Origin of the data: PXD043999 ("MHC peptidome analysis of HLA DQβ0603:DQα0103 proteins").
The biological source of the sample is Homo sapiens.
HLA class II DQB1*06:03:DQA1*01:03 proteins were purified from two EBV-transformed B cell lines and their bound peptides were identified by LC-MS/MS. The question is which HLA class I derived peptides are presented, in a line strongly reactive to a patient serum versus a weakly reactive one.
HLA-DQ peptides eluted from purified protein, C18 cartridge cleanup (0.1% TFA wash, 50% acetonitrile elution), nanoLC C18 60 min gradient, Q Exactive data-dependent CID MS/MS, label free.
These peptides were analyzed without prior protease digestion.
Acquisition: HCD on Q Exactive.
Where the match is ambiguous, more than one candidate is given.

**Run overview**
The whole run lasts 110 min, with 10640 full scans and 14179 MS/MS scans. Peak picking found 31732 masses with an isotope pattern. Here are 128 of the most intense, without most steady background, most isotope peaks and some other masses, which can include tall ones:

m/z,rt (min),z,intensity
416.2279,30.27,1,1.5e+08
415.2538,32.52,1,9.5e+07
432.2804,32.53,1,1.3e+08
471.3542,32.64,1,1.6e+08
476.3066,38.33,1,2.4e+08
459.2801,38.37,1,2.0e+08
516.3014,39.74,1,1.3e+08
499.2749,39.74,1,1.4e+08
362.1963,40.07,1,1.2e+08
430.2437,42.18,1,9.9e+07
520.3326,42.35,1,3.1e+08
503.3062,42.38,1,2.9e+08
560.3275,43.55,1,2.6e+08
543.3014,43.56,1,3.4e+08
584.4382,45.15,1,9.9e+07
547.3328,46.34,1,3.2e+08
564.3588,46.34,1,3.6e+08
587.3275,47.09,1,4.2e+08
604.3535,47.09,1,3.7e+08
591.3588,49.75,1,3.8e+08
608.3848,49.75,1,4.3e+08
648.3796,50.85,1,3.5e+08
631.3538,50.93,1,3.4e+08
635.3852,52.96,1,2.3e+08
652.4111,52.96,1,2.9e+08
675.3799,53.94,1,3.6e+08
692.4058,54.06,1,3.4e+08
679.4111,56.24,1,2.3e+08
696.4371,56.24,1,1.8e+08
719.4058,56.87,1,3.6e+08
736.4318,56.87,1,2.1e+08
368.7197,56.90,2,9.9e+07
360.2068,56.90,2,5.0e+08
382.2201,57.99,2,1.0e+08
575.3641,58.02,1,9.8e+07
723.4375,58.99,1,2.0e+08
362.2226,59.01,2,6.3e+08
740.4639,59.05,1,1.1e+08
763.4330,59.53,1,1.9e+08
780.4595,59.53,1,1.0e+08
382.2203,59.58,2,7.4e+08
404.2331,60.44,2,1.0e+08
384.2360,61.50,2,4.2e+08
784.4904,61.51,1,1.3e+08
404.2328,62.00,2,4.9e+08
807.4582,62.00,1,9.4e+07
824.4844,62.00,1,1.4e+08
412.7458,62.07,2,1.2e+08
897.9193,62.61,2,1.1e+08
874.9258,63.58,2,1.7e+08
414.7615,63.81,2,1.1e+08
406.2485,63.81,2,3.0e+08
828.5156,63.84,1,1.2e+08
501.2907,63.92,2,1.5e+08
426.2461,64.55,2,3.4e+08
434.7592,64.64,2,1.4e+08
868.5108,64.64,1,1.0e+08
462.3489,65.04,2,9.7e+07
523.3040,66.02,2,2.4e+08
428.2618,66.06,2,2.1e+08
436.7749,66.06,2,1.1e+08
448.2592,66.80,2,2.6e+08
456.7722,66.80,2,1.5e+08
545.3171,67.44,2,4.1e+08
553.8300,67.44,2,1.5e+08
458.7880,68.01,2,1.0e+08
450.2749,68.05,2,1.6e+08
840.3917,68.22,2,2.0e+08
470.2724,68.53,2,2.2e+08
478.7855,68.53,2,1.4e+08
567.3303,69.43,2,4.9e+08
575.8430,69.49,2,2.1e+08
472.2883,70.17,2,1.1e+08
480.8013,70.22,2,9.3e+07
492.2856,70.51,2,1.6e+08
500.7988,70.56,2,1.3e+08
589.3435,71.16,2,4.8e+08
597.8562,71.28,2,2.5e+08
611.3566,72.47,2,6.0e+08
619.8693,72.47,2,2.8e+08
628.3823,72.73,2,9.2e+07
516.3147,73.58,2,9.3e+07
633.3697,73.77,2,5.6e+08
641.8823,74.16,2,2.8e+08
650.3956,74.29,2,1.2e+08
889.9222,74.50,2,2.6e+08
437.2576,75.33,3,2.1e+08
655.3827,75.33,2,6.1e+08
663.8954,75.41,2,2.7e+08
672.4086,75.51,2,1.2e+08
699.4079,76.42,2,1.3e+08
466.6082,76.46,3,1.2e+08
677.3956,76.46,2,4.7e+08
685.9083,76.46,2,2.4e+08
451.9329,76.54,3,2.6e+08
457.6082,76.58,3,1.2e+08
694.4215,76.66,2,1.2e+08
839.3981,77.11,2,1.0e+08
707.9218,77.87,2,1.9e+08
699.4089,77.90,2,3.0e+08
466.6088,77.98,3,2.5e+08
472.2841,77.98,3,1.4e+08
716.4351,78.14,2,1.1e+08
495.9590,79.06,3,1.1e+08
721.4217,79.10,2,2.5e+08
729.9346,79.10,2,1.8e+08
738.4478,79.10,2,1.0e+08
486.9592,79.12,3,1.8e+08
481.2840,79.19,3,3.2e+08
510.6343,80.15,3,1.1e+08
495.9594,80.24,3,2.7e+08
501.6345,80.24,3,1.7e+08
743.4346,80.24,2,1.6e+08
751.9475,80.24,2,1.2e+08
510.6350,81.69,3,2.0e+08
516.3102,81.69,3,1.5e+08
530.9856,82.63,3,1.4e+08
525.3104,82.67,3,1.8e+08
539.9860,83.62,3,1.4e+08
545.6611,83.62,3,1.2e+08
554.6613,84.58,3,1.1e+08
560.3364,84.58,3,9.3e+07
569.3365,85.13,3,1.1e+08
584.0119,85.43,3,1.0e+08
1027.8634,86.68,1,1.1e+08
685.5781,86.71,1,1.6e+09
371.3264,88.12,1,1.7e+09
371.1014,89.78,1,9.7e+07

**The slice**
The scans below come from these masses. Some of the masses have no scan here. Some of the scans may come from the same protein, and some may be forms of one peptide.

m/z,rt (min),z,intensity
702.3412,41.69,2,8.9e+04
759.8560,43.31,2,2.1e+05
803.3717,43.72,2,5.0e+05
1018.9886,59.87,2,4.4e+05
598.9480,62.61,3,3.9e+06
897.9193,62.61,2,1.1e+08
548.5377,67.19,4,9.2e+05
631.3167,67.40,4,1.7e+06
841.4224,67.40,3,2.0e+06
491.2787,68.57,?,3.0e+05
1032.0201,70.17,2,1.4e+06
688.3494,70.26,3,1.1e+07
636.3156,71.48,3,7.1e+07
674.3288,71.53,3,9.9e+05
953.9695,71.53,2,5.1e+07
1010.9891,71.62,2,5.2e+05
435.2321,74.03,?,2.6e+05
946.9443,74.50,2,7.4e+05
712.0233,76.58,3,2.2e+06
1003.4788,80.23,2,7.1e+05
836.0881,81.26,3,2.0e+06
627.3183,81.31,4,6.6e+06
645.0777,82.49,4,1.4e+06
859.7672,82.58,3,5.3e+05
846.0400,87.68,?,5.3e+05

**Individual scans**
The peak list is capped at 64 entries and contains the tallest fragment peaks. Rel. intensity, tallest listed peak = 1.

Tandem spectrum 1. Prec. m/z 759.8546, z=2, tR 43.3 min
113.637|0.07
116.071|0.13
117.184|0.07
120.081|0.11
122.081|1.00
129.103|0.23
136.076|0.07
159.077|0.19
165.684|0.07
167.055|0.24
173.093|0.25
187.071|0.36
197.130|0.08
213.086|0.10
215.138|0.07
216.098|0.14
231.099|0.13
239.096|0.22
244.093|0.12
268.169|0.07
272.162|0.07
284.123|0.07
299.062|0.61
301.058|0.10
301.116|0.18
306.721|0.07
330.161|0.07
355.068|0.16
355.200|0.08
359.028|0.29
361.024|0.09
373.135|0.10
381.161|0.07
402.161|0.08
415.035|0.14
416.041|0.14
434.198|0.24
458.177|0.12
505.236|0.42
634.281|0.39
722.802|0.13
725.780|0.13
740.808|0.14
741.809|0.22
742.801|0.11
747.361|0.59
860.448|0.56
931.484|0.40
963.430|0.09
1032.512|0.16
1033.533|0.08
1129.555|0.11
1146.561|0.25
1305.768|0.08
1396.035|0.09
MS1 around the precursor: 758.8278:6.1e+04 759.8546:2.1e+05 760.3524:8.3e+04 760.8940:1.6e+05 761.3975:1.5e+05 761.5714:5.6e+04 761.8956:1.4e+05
Peak identities: a2 (159.08) | b2 (187.07) | a3 (216.10) | b3 (244.09) | internal-GEN (301.12) | b4 (373.14) | internal-GENT (402.16) | y4 (434.20) | y5 (505.24) | y6 (634.28) | y7 (747.36) | y8 (860.45) | y9 (931.48) | y11-NH3 (1129.56) | y11 (1146.56)
Candidate: DAGENTALLEAGRSD
ID confidence: very strong
Competing matches: -

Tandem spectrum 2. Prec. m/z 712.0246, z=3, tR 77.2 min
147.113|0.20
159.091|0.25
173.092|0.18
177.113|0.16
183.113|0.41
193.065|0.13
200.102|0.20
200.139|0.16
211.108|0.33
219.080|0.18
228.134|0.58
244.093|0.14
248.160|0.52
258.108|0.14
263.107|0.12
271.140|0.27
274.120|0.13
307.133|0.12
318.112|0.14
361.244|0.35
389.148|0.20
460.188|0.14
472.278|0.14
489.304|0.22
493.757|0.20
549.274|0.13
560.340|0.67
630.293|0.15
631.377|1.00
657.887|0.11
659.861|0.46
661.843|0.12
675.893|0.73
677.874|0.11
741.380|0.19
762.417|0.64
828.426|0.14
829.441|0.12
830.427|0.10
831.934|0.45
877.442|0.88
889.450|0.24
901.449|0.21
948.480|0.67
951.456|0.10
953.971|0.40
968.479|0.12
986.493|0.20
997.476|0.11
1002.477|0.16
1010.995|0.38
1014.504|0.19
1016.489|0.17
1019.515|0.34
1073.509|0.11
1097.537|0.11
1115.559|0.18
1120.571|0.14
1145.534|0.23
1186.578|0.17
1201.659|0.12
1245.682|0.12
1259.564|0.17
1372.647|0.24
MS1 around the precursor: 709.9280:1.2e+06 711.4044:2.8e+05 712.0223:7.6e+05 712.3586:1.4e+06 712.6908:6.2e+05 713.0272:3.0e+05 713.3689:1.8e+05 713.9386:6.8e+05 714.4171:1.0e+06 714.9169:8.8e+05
Peak identities: y1 (147.11) | imm(W) (159.09) | internal-TA (173.09) | internal-AQ (200.10) | a2 (200.14) | b2-NH3 (211.11) | b2 (228.13) | internal-NE (244.09) | y2 (248.16) | internal-AAD (258.11) | internal-AAQ (271.14) | internal-SW (274.12) | internal-ADM (318.11) | y3 (361.24) | internal-AADM (389.15) | y4-NH3 (472.28) | y4 (489.30) | b9-H2O²⁺ (549.27) | y5 (560.34) | y6 (631.38) | b6 (741.38) | y7 (762.42) | b7 (828.43) | y15²⁺ (831.93) | y8 (877.44) | y16²⁺ (889.45) | y9 (948.48) | y17²⁺ (953.97) | b8-NH3 (997.48) | y18²⁺ (1011.00) | b8 (1014.50) | y10 (1019.52) | b9-H2O (1097.54) | b9 (1115.56) | y11 (1120.57) | b10 (1186.58) | b12 (1372.65)
Candidate: LNEDLRSWTAADMAAQITK
ID confidence: very strong
Competing matches: -

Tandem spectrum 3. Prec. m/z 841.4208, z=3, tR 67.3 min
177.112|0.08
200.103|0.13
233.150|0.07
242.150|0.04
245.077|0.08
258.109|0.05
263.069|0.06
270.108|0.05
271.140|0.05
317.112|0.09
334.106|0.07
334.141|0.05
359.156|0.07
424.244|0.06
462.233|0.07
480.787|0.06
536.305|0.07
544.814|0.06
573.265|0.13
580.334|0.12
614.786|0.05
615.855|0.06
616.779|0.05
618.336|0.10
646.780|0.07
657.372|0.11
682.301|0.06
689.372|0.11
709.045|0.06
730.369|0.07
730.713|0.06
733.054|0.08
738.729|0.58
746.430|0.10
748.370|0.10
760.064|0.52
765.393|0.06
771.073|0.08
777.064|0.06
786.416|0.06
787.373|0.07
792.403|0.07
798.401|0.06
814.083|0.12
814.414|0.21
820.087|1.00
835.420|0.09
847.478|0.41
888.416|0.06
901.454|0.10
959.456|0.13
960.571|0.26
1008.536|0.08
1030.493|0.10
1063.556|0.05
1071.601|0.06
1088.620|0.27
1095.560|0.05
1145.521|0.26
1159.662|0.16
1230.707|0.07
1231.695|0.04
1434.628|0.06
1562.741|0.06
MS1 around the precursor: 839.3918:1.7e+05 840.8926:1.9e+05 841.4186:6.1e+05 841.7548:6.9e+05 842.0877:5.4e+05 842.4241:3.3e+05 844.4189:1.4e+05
Peak identities: internal-AQ (200.10) | internal-QI (242.15) | b2 (245.08) | internal-AAD (258.11) | internal-DM(ox) (263.07) | internal-AAQ (271.14) | internal-ADM(ox) (334.11) | y2 (334.14) | internal-TAAD (359.16) | y6²⁺ (424.24) | y3 (462.23) | y7²⁺ (480.79) | y8-NH3²⁺ (536.31) | y8²⁺ (544.81) | b10²⁺ (573.27) | y9²⁺ (580.33) | y10²⁺ (615.86) | y4 (618.34) | b11²⁺ (646.78) | y11-CH4SO²⁺ (657.37) | b12²⁺ (682.30) | y11²⁺ (689.37) | y5 (746.43) | y19³⁺ (760.06) | b6 (787.37) | y20³⁺ (798.40) | prec-CH4SO³⁺ (820.09) | prec-H2O³⁺ (835.42) | y6 (847.48) | b7 (888.42) | b8 (959.46) | y7 (960.57) | b9 (1030.49) | y8-NH3 (1071.60) | y8 (1088.62) | b10 (1145.52) | y9 (1159.66) | y10 (1230.71) | b13 (1434.63)
Candidate: EDLRSWTAADM(ox)AAQITKRKWE
ID confidence: very strong
Competing matches: -

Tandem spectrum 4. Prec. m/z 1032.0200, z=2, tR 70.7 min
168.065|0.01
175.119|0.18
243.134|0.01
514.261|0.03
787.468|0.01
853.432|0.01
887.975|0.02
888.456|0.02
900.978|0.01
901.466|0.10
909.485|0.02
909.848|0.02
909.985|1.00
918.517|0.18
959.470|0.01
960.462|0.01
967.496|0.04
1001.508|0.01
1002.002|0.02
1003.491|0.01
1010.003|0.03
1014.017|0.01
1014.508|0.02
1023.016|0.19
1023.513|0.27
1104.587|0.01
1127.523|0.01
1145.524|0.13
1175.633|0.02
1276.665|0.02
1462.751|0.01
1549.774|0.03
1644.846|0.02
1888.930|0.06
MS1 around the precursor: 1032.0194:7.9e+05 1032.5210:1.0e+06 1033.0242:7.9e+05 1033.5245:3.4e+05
Peak identities: y1 (175.12) | b4 (514.26) | y7 (787.47) | y15²⁺ (853.43) | y16-H2O²⁺ (900.98) | y16-NH3²⁺ (901.47) | y16²⁺ (909.99) | y8 (918.52) | b8 (959.47) | y17²⁺ (967.50) | prec-H2O²⁺ (1023.02) | prec-NH3²⁺ (1023.51) | y10 (1104.59) | b10-H2O (1127.52) | b10 (1145.52) | y11 (1175.63) | y12 (1276.67) | y13 (1462.75) | y14 (1549.77) | b17 (1888.93)
Candidate: EDLRSWTAADMAAQITKR
ID confidence: very strong
Competing matches: -

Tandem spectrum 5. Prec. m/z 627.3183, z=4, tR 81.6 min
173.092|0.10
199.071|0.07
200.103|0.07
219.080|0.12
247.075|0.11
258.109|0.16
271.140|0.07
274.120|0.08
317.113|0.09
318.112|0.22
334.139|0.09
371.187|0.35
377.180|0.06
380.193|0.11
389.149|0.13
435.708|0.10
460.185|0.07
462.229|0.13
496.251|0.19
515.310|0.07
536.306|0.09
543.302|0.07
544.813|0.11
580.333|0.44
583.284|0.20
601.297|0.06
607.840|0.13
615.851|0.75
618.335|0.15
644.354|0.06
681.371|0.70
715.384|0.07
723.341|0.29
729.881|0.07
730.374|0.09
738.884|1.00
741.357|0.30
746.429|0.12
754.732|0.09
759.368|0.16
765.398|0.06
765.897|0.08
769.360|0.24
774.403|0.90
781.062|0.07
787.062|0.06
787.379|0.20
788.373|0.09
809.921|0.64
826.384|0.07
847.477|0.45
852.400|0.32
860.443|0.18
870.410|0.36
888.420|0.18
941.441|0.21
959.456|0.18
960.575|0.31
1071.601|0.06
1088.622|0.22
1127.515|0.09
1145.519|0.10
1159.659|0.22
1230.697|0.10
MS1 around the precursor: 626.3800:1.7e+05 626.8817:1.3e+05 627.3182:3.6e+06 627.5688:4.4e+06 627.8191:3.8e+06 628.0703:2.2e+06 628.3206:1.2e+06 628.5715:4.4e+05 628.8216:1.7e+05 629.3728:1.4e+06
Against scan 3, this peptide measures about 16.00 Da lighter. Shared peaks include scan 3's y5, y6, y8, y8²⁺, y9, y9²⁺, y10 and y10²⁺. Moved by the same mass, divided by the ion's charge: scan 3's y11²⁺ to 681.37, y19³⁺ to 754.73.
Peak identities: internal-TA (173.09) | internal-AQ (200.10) | internal-DM-CO (219.08) | internal-DM (247.08) | internal-AAD (258.11) | internal-AAQ (271.14) | internal-SW (274.12) | internal-ADM (318.11) | y2 (334.14) | internal-AADM (389.15) | b7-H2O²⁺ (435.71) | b4-H2O (496.25) | y8-NH3²⁺ (536.31) | internal-LRSW (543.30) | y8²⁺ (544.81) | y9²⁺ (580.33) | b5-H2O (583.28) | b5 (601.30) | y10²⁺ (615.85) | y4 (618.34) | y11²⁺ (681.37) | y12-H2O²⁺ (729.88) | y12-NH3²⁺ (730.37) | y12²⁺ (738.88) | y5 (746.43) | y19³⁺ (754.73) | y13-H2O²⁺ (765.40) | y13-NH3²⁺ (765.90) | b6-H2O (769.36) | y13²⁺ (774.40) | b20³⁺ (787.06) | b6 (787.38) | y14²⁺ (809.92) | y6 (847.48) | y15²⁺ (860.44) | b7-H2O (870.41) | b7 (888.42) | b8-H2O (941.44) | b8 (959.46) | y8-NH3 (1071.60) | y8 (1088.62) | b10-H2O (1127.52) | b10 (1145.52) | y9 (1159.66) | y10 (1230.70)
Candidate: EDLRSWTAADMAAQITKRKWE
ID confidence: very strong
Competing matches: -

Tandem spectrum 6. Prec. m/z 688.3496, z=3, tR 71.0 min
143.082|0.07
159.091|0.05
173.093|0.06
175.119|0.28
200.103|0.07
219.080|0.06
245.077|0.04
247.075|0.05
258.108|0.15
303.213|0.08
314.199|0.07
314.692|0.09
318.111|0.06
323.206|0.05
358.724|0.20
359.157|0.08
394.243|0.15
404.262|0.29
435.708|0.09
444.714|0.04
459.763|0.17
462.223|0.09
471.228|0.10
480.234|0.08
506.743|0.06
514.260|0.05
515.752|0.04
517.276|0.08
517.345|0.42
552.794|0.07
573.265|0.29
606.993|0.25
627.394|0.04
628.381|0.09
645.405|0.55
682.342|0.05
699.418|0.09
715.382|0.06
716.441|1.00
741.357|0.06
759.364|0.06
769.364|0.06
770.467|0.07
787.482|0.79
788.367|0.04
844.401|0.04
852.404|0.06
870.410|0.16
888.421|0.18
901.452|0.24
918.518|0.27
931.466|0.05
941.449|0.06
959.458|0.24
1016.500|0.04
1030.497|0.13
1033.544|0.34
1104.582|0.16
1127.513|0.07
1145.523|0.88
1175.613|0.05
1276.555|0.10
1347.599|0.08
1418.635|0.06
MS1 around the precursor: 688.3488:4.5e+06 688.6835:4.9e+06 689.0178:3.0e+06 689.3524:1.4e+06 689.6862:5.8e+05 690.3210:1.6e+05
The same neutral mass as scan 4, at another charge and at about the same time. Shared peaks include scan 4's b4, b8, b10, y1, y7, y8, y10 and y11.
Peak identities: internal-AA (143.08) | imm(W) (159.09) | internal-TA (173.09) | y1 (175.12) | internal-AQ (200.10) | internal-DM-CO (219.08) | b2 (245.08) | internal-DM (247.08) | internal-AAD (258.11) | y2 (303.21) | y5-H2O²⁺ (314.20) | y5-NH3²⁺ (314.69) | internal-ADM (318.11) | y5²⁺ (323.21) | y6²⁺ (358.72) | internal-TAAD (359.16) | y7²⁺ (394.24) | y3 (404.26) | b7-H2O²⁺ (435.71) | b7²⁺ (444.71) | y8²⁺ (459.76) | b8-H2O²⁺ (471.23) | b8²⁺ (480.23) | b9-H2O²⁺ (506.74) | b4 (514.26) | b9²⁺ (515.75) | y9²⁺ (517.28) | y4 (517.35) | y10²⁺ (552.79) | b10²⁺ (573.27) | y16³⁺ (606.99) | y5-H2O (627.39) | y5-NH3 (628.38) | y5 (645.41) | prec-H2O³⁺ (682.34) | y6-NH3 (699.42) | y6 (716.44) | b6-H2O (769.36) | y7 (787.48) | b7-H2O (870.41) | b7 (888.42) | y8 (918.52) | a8 (931.47) | b8-H2O (941.45) | b8 (959.46) | b9 (1030.50) | y9 (1033.54) | y10 (1104.58) | b10-H2O (1127.51) | b10 (1145.52) | y11 (1175.61) | b11 (1276.56) | b12 (1347.60) | b13 (1418.64)
Candidate: EDLRSWTAADMAAQITKR
ID confidence: very strong
Competing matches: -

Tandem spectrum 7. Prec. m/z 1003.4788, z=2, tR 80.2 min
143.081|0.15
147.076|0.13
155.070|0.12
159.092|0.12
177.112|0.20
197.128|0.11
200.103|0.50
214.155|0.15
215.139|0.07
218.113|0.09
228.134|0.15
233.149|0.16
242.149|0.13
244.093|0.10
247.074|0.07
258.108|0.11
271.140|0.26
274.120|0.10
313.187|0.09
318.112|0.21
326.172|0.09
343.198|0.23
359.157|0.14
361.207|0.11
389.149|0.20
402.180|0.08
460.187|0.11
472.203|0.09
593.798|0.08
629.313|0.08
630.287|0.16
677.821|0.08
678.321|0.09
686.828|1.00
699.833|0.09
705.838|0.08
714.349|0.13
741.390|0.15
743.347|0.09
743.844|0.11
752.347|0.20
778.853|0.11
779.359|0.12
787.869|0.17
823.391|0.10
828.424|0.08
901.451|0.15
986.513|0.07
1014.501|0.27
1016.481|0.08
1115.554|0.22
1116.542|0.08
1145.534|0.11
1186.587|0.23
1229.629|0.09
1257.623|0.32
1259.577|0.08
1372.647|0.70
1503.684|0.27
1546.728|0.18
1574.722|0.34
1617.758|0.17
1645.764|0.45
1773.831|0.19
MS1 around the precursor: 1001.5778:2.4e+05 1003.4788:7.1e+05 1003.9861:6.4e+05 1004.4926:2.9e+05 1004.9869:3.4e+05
Relative to scan 2, the neutral mass is about 128.11 Da lighter. The peaks in common include that scan's b2, b6, b7, b8, b9, b10 and b12.
Peak identities: internal-AA (143.08) | imm(W) (159.09) | internal-AQ (200.10) | internal-QI-CO (214.16) | y2-H2O (215.14) | b2 (228.13) | y2 (233.15) | internal-QI (242.15) | internal-NE (244.09) | internal-DM (247.07) | internal-AAD (258.11) | internal-AAQ (271.14) | internal-SW (274.12) | internal-AQI (313.19) | internal-ADM (318.11) | y3-H2O (343.20) | internal-TAAD (359.16) | y3 (361.21) | internal-AADM (389.15) | internal-MAAQ (402.18) | b4 (472.20) | b10²⁺ (593.80) | b11²⁺ (629.31) | b12-H2O²⁺ (677.82) | b12-NH3²⁺ (678.32) | b12²⁺ (686.83) | b6 (741.39) | b13-H2O²⁺ (743.35) | b13-NH3²⁺ (743.84) | b13²⁺ (752.35) | b14-H2O²⁺ (778.85) | b14-NH3²⁺ (779.36) | b14²⁺ (787.87) | b15²⁺ (823.39) | b7 (828.42) | b8 (1014.50) | b9 (1115.55) | b10 (1186.59) | a11 (1229.63) | b11 (1257.62) | b12 (1372.65) | b13 (1503.68) | a14 (1546.73) | b14 (1574.72) | a15 (1617.76) | b15 (1645.76) | b16 (1773.83)
Candidate: LNEDLRSWTAADMAAQIT
ID confidence: strong
Competing matches: -

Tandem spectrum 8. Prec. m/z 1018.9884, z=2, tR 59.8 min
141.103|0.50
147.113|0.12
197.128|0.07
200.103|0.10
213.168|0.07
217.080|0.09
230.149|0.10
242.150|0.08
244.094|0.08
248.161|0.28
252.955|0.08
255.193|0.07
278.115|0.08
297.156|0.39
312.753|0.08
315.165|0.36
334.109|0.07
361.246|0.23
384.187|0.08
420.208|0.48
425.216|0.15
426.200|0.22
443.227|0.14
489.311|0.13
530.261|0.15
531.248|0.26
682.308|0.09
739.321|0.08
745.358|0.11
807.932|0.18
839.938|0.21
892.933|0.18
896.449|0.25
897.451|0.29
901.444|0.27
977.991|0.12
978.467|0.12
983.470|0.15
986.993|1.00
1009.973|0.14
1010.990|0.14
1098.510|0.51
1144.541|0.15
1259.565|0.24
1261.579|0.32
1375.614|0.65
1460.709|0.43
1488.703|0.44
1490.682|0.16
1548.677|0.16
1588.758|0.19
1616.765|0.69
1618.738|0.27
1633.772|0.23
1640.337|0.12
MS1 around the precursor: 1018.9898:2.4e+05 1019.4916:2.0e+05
Compared with scan 2, this peptide measures about 97.09 Da lighter. The peaks in common include that scan's y1, y2, y3 and y4.
Peak identities: y1 (147.11) | y2-H2O (230.15) | b2 (244.09) | y2 (248.16) | y3 (361.25) | y4 (489.31) | b13²⁺ (739.32) | y15-CH4SO²⁺ (807.93) | y15²⁺ (839.94) | y16²⁺ (897.45) | prec-CH4SO²⁺ (986.99) | prec-H2O²⁺ (1009.97) | b10 (1144.54) | b11 (1259.57) | b14 (1548.68)
Candidate: NEDLRSWTAADM(ox)AAQITK
ID confidence: very strong
Competing matches: -

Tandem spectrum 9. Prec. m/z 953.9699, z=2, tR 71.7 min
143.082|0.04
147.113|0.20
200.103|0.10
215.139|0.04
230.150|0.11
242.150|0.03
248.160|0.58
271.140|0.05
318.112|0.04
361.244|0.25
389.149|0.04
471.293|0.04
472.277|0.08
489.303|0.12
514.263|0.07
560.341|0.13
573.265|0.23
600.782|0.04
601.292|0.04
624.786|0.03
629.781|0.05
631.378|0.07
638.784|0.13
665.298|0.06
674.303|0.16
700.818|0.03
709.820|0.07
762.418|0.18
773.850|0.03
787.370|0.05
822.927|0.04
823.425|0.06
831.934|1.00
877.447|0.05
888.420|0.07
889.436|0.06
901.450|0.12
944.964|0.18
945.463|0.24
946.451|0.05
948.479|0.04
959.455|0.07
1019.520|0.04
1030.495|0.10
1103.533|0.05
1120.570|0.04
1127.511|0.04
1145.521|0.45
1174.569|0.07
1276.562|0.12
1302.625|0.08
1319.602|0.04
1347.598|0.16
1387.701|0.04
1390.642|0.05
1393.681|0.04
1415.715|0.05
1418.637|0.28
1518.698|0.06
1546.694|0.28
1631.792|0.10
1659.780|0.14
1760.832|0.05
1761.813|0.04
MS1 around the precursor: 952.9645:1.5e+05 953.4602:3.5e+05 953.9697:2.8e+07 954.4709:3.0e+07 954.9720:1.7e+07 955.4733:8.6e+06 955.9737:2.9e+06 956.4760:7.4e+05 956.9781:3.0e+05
Against scan 4, the neutral mass is about 156.10 Da lighter. Shared peaks include scan 4's b4, b8 and b10. Moved by the same mass: that scan's y7 to 631.38 (y6 here), y8 to 762.42 (y7 here), y10 to 948.48 (y9 here), y11 to 1019.52 (y10 here), y12 to 1120.57 (y11 here).
Peak identities: internal-AA (143.08) | y1 (147.11) | internal-AQ (200.10) | internal-IT (215.14) | y2-H2O (230.15) | internal-QI (242.15) | y2 (248.16) | internal-AAQ (271.14) | internal-ADM (318.11) | y3 (361.24) | internal-AADM (389.15) | y4-H2O (471.29) | y4-NH3 (472.28) | y4 (489.30) | b4 (514.26) | y5 (560.34) | b10²⁺ (573.27) | b5 (601.29) | b11-H2O²⁺ (629.78) | y6 (631.38) | b11²⁺ (638.78) | b12-H2O²⁺ (665.30) | b12²⁺ (674.30) | b13-H2O²⁺ (700.82) | b13²⁺ (709.82) | y7 (762.42) | b14²⁺ (773.85) | b6 (787.37) | y15-H2O²⁺ (822.93) | y15-NH3²⁺ (823.43) | y15²⁺ (831.93) | y8 (877.45) | b7 (888.42) | prec-H2O²⁺ (944.96) | prec-NH3²⁺ (945.46) | y9 (948.48) | b8 (959.46) | y10 (1019.52) | b9 (1030.50) | y11-NH3 (1103.53) | y11 (1120.57) | b10-H2O (1127.51) | b10 (1145.52) | b11 (1276.56) | a12 (1319.60) | b12 (1347.60) | a13 (1390.64) | y13 (1393.68) | b13 (1418.64) | a14 (1518.70) | b14 (1546.69) | a15 (1631.79) | b15 (1659.78) | b16 (1760.83)
Candidate: EDLRSWTAADMAAQITK
ID confidence: very strong
Competing matches: -

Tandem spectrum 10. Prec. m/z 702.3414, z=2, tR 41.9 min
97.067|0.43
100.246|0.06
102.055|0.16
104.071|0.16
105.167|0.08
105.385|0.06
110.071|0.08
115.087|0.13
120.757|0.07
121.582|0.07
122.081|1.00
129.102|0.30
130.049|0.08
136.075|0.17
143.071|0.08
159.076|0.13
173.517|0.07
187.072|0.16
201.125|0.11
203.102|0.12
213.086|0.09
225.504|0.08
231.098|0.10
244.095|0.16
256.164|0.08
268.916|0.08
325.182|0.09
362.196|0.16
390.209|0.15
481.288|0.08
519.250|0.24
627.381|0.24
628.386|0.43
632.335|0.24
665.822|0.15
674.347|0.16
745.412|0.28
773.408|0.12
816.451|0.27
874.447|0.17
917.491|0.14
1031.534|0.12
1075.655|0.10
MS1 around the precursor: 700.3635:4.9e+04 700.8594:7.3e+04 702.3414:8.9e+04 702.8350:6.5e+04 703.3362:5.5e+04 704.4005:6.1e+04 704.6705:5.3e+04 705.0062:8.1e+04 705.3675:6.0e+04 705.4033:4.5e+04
Against scan 1, this peptide measures about 115.03 Da lighter. Recurring here: scan 1's b2 and b3. Shifted by that mass: scan 1's y5 to 390.21 (y4 here), y6 to 519.25 (y5 here), y7 to 632.34 (y6 here), y8 to 745.41 (y7 here), y9 to 816.45 (y8 here).
Peak identities: imm(E) (102.06) | a2 (159.08) | b2 (187.07) | b3 (244.10) | y4 (390.21) | y5 (519.25) | y6 (632.34) | y7 (745.41) | y8 (816.45) | y9 (917.49) | y10 (1031.53)
Candidate: DAGENTALLEAGRS
ID confidence: very strong
Competing matches: -

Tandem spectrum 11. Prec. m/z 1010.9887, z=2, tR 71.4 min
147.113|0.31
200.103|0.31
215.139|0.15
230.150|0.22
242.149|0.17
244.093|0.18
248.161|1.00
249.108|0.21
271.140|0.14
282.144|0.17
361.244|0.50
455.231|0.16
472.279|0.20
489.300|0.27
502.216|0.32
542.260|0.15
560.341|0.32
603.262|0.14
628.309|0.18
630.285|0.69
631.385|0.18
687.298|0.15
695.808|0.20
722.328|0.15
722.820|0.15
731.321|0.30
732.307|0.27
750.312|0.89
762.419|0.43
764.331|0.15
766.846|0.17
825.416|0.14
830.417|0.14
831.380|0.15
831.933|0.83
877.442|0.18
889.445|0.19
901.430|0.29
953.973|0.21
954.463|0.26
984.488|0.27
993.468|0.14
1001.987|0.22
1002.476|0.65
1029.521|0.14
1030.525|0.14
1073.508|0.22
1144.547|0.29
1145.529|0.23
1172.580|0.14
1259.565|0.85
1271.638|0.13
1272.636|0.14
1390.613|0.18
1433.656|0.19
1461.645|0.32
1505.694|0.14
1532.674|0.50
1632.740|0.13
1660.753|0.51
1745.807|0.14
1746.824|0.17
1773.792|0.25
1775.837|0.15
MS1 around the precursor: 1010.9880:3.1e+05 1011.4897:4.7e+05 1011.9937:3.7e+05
Against scan 8, this peptide measures about 16.00 Da lighter. Recurring here: that scan's b2, b10, b11, y1, y2, y3 and y4. Moved by the same mass, divided by the ion's charge: that scan's b13²⁺ to 731.32, b14 to 1532.67, y15²⁺ to 831.93, y16²⁺ to 889.45.
Peak identities: y1 (147.11) | internal-AQ (200.10) | internal-IT (215.14) | y2-H2O (230.15) | internal-QI (242.15) | b2 (244.09) | y2 (248.16) | internal-AAQ (271.14) | y3 (361.24) | y4-NH3 (472.28) | y4 (489.30) | y5 (560.34) | b5 (628.31) | b11²⁺ (630.29) | y6 (631.39) | b12-NH3²⁺ (687.30) | b12²⁺ (695.81) | b13-H2O²⁺ (722.33) | b13-NH3²⁺ (722.82) | b13²⁺ (731.32) | y7 (762.42) | b14²⁺ (766.85) | y15²⁺ (831.93) | y8 (877.44) | y16²⁺ (889.45) | b7 (901.43) | y17²⁺ (953.97) | prec-H2O²⁺ (1001.99) | b8 (1002.48) | b9 (1073.51) | b10 (1144.55) | b11 (1259.57) | b12 (1390.61) | a13 (1433.66) | b13 (1461.65) | b14 (1532.67) | a15 (1632.74) | b15 (1660.75) | b16 (1773.79)
Candidate: NEDLRSWTAADMAAQITK
ID confidence: very strong
Competing matches: -

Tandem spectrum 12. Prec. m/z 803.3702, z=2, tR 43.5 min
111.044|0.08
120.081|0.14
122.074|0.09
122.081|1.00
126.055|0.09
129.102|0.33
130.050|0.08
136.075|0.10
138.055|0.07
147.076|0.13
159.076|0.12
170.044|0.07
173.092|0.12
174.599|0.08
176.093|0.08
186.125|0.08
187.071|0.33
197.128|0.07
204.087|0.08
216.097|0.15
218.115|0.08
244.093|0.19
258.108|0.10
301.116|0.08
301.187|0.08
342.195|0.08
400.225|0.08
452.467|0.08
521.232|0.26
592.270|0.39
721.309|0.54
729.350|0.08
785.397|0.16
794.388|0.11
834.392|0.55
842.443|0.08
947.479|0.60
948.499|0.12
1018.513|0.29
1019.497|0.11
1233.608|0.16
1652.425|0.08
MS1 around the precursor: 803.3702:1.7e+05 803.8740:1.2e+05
Against scan 1, this peptide measures about 87.03 Da heavier. The peaks in common include that scan's b2 and b3. Moved by the same mass: that scan's y4 to 521.23 (y5 here), y5 to 592.27 (y6 here), y6 to 721.31 (y7 here), y7 to 834.39 (y8 here), y8 to 947.48 (y9 here).
Peak identities: a2 (159.08) | internal-TA (173.09) | b2 (187.07) | a3 (216.10) | b3 (244.09) | internal-AGE (258.11) | internal-GEN (301.12) | y5 (521.23) | y6 (592.27) | y7 (721.31) | y8 (834.39) | y9 (947.48) | y10 (1018.51) | y12 (1233.61)
Candidate: DAGENTALLEAGRSDS
ID confidence: very strong
Competing matches: -

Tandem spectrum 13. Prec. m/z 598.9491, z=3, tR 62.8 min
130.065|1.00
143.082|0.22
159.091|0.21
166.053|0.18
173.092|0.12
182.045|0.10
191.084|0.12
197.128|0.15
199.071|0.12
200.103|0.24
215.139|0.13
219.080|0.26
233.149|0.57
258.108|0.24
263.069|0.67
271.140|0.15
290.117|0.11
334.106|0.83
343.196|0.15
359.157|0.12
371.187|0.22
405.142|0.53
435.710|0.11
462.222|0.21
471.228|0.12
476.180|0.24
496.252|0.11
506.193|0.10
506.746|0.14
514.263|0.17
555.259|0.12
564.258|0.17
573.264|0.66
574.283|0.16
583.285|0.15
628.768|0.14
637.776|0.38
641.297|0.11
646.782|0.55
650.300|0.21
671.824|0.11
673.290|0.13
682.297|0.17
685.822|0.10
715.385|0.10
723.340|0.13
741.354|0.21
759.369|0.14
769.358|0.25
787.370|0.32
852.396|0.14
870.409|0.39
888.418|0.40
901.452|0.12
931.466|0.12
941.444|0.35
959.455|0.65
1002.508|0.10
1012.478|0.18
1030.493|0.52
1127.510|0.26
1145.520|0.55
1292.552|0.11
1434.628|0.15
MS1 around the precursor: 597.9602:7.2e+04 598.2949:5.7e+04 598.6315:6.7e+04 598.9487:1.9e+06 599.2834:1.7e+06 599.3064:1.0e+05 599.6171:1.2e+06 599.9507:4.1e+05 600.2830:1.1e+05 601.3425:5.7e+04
Against scan 3, this peptide measures about 727.42 Da lighter. Recurring here: scan 3's b7, b8, b9, b10, b10²⁺, b11²⁺, b12²⁺ and b13. Moved by the same mass: scan 3's y7 to 233.15 (y2 here).
Peak identities: internal-AA (143.08) | imm(W) (159.09) | internal-TA (173.09) | internal-M(ox)A-CO (191.08) | internal-AQ (200.10) | y2-H2O (215.14) | internal-M(ox)A (219.08) | y2 (233.15) | internal-AAD (258.11) | internal-DM(ox) (263.07) | internal-AAQ (271.14) | internal-M(ox)AA (290.12) | internal-ADM(ox) (334.11) | y3-H2O (343.20) | internal-TAAD (359.16) | internal-AADM(ox) (405.14) | b7-H2O²⁺ (435.71) | b8-H2O²⁺ (471.23) | b4-H2O (496.25) | b9-H2O²⁺ (506.75) | b4 (514.26) | b10-H2O²⁺ (564.26) | b10²⁺ (573.26) | b5-H2O (583.29) | b11-H2O²⁺ (637.78) | b11²⁺ (646.78) | b12-H2O²⁺ (673.29) | b12²⁺ (682.30) | b6-H2O (769.36) | b6 (787.37) | b7-H2O (870.41) | b7 (888.42) | a8 (931.47) | b8-H2O (941.44) | b8 (959.46) | b9-H2O (1012.48) | b9 (1030.49) | b10-H2O (1127.51) | b10 (1145.52) | b11 (1292.55) | b13 (1434.63)
Candidate: EDLRSWTAADM(ox)AAQIT
ID confidence: very strong
Competing matches: -

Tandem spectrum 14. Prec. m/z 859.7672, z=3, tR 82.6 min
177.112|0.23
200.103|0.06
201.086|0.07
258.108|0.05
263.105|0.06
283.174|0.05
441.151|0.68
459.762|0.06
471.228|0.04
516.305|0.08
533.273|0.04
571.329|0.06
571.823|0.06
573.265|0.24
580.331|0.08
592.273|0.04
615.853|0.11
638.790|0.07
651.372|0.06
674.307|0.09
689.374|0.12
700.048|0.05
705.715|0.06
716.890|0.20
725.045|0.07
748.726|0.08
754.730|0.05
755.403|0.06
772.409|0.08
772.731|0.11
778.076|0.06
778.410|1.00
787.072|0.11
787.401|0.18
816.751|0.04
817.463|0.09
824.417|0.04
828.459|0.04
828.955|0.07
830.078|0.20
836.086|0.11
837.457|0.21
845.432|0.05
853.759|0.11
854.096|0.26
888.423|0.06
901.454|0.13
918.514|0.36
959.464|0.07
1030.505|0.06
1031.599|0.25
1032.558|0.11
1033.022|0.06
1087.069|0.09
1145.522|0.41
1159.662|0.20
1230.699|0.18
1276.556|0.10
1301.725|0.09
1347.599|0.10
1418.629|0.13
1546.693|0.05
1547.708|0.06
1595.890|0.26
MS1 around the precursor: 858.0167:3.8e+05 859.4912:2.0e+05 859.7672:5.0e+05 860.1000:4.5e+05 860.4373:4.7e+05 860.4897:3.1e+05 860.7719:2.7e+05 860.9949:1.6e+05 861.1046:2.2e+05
Compared with scan 5, the neutral mass is about 71.04 Da heavier. The peaks in common include that scan's b7, b8 and b10. Moved by the same mass, divided by the ion's charge: scan 5's y4 to 689.37 (y5 here), y5 to 817.46 (y6 here), y6 to 918.51 (y7 here), y8 to 1159.66 (y9 here), y8²⁺ to 580.33 (y9²⁺ here).
Peak identities: internal-AQ (200.10) | y2-H2O (201.09) | internal-AAD (258.11) | y7²⁺ (459.76) | b8-H2O²⁺ (471.23) | y8²⁺ (516.31) | y4 (533.27) | y9-H2O²⁺ (571.33) | y9-NH3²⁺ (571.82) | b10²⁺ (573.27) | y9²⁺ (580.33) | y10²⁺ (615.85) | b11²⁺ (638.79) | y11²⁺ (651.37) | b12²⁺ (674.31) | y5 (689.37) | y12²⁺ (716.89) | y20³⁺ (778.41) | y21³⁺ (816.75) | y6 (817.46) | y15²⁺ (845.43) | prec-H2O³⁺ (853.76) | prec-NH3³⁺ (854.10) | b7 (888.42) | y7 (918.51) | b8 (959.46) | b9 (1030.51) | y8 (1031.60) | b19²⁺ (1087.07) | b10 (1145.52) | y9 (1159.66) | y10 (1230.70) | b11 (1276.56) | y11 (1301.73) | b12 (1347.60) | b13 (1418.63) | b14 (1546.69) | b14 13C (1547.71)
Candidate: EDLRSWTAADMAAQITKRKWEA
ID confidence: very strong
Competing matches: -

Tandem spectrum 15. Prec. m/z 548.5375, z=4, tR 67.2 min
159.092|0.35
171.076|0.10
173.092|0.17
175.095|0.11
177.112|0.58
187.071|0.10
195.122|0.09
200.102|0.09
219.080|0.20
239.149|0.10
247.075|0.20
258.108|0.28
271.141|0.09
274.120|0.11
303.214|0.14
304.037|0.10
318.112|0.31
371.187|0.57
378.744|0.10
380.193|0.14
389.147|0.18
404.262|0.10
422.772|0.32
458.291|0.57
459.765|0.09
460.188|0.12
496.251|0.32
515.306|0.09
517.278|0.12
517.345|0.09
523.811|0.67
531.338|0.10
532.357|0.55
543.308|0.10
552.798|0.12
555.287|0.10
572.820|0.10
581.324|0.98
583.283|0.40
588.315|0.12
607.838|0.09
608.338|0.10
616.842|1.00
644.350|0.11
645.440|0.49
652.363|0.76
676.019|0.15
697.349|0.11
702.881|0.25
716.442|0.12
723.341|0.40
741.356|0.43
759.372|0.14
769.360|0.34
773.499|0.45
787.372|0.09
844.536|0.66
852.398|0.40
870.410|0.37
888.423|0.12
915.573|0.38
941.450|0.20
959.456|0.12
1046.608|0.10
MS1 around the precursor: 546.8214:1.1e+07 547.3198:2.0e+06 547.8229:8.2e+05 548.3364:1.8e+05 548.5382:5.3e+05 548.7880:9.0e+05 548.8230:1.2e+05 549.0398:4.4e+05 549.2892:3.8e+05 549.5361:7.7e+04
Relative to scan 6, the neutral mass is about 128.09 Da heavier. Recurring here: scan 6's b7 and b8. Shifted by that mass: that scan's y1 to 303.21 (y2 here), y3 to 532.36 (y4 here), y4 to 645.44 (y5 here), y5 to 773.50 (y6 here), y6 to 844.54 (y7 here).
Peak identities: imm(W) (159.09) | internal-TA (173.09) | internal-AD (187.07) | internal-AQ (200.10) | internal-DM-CO (219.08) | internal-DM (247.08) | internal-AAD (258.11) | internal-AAQ (271.14) | internal-SW (274.12) | y2 (303.21) | internal-ADM (318.11) | y6-NH3²⁺ (378.74) | internal-AADM (389.15) | y7²⁺ (422.77) | y8²⁺ (458.29) | b4-H2O (496.25) | y9²⁺ (523.81) | y4 (532.36) | internal-LRSW (543.31) | y10²⁺ (581.32) | b5-H2O (583.28) | y11-H2O²⁺ (607.84) | y11-H2O²⁺ 13C (608.34) | y11²⁺ (616.84) | y5 (645.44) | y12²⁺ (652.36) | y13²⁺ (702.88) | b6-H2O (769.36) | y6 (773.50) | b6 (787.37) | y7 (844.54) | b7-H2O (870.41) | b7 (888.42) | y8 (915.57) | b8-H2O (941.45) | b8 (959.46) | y9 (1046.61)
Candidate: EDLRSWTAADMAAQITKRK
ID confidence: very strong
Competing matches: -

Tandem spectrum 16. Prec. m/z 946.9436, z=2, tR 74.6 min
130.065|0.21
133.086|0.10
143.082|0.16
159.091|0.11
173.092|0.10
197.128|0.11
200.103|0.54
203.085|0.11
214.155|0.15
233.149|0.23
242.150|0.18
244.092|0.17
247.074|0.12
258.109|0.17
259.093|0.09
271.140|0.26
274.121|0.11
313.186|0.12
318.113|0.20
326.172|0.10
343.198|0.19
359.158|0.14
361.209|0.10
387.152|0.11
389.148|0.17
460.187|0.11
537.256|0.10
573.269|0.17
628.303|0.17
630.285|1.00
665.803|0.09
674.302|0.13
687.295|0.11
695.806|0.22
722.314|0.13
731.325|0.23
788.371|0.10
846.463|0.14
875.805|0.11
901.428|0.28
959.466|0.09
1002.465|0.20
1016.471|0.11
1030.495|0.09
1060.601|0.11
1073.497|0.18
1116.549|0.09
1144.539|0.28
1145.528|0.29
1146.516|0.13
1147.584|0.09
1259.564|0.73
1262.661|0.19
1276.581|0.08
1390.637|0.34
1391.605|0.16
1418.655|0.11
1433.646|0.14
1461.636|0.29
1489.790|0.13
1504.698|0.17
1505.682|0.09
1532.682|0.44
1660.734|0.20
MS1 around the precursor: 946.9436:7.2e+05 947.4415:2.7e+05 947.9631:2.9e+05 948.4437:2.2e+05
Compared with scan 7, the neutral mass is about 113.07 Da lighter. Shared peaks include that scan's y2 and y3. Moved by the same mass, divided by the ion's charge: scan 7's b9 to 1002.47 (b8 here), b10 to 1073.50 (b9 here), b10²⁺ to 537.26 (b9²⁺ here), b11 to 1144.54 (b10 here), b12 to 1259.56 (b11 here).
Peak identities: internal-AA (143.08) | imm(W) (159.09) | internal-TA (173.09) | internal-AQ (200.10) | internal-MA (203.09) | internal-QI-CO (214.16) | y2 (233.15) | internal-QI (242.15) | b2 (244.09) | internal-DM (247.07) | internal-AAD (258.11) | internal-AAQ (271.14) | internal-MAA (274.12) | internal-AQI (313.19) | internal-ADM (318.11) | y3-H2O (343.20) | internal-TAAD (359.16) | y3 (361.21) | internal-AADM (389.15) | b9²⁺ (537.26) | b5 (628.30) | b11²⁺ (630.29) | b12-NH3²⁺ (687.30) | b12²⁺ (695.81) | b13-H2O²⁺ (722.31) | b13²⁺ (731.33) | b8 (1002.47) | b9 (1073.50) | a10 (1116.55) | b10 (1144.54) | b11 (1259.56) | a13 (1433.65) | b13 (1461.64) | b14 (1532.68) | b15 (1660.73)
Candidate: NEDLRSWTAADMAAQIT
ID confidence: very strong
Competing matches: -

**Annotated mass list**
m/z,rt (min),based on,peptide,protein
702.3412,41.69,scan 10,DAGENTALLEAGRS,RNF149
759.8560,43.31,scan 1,DAGENTALLEAGRSD,RNF149
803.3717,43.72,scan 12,DAGENTALLEAGRSDS,RNF149
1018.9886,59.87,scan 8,NEDLRSWTAADM(ox)AAQITK,HLA-A (or a close relative)
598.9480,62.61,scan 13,EDLRSWTAADM(ox)AAQIT,HLA-A (or a close relative)
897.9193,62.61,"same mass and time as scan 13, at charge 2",EDLRSWTAADM(ox)AAQIT,HLA-A (or a close relative)
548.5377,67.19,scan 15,EDLRSWTAADMAAQITKRK,HLA-A (or a close relative)
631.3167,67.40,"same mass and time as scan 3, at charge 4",EDLRSWTAADM(ox)AAQITKRKWE,HLA-A (or a close relative)
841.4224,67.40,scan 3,EDLRSWTAADM(ox)AAQITKRKWE,HLA-A (or a close relative)
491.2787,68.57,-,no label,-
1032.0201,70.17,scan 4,EDLRSWTAADMAAQITKR,HLA-A (or a close relative)
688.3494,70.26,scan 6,EDLRSWTAADMAAQITKR,HLA-A (or a close relative)
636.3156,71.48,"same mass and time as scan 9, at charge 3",EDLRSWTAADMAAQITK,HLA-A (or a close relative)
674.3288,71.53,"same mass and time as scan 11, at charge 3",NEDLRSWTAADMAAQITK,HLA-A (or a close relative)
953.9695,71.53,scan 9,EDLRSWTAADMAAQITK,HLA-A (or a close relative)
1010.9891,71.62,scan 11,NEDLRSWTAADMAAQITK,HLA-A (or a close relative)
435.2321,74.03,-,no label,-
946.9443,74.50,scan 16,NEDLRSWTAADMAAQIT,HLA-A (or a close relative)
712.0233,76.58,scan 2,LNEDLRSWTAADMAAQITK,HLA-A (or a close relative)
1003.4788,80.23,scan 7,LNEDLRSWTAADMAAQIT,HLA-A (or a close relative)
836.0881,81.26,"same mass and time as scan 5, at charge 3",EDLRSWTAADMAAQITKRKWE,HLA-A (or a close relative)
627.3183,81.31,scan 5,EDLRSWTAADMAAQITKRKWE,HLA-A (or a close relative)
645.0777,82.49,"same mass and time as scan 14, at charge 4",EDLRSWTAADMAAQITKRKWEA,HLA-A (or a close relative)
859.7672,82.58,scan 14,EDLRSWTAADMAAQITKRKWEA,HLA-A (or a close relative)
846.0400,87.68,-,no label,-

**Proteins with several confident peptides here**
- Scans 1, 10 and 12: 3 peptides of E3 ubiquitin-protein ligase RNF149 (RNF149, Q8NC42). These scans cover residues 378-393 of its 400 residues.
- Scans 2, 3, 4, 5, 6, 7, 8, 9, 11, 13, 14, 15 and 16: 10 peptides of HLA class I histocompatibility antigen, A alpha chain (HLA-A, P04439). These scans cover residues 150-173 of its 365 residues. Each could also come from a close relative.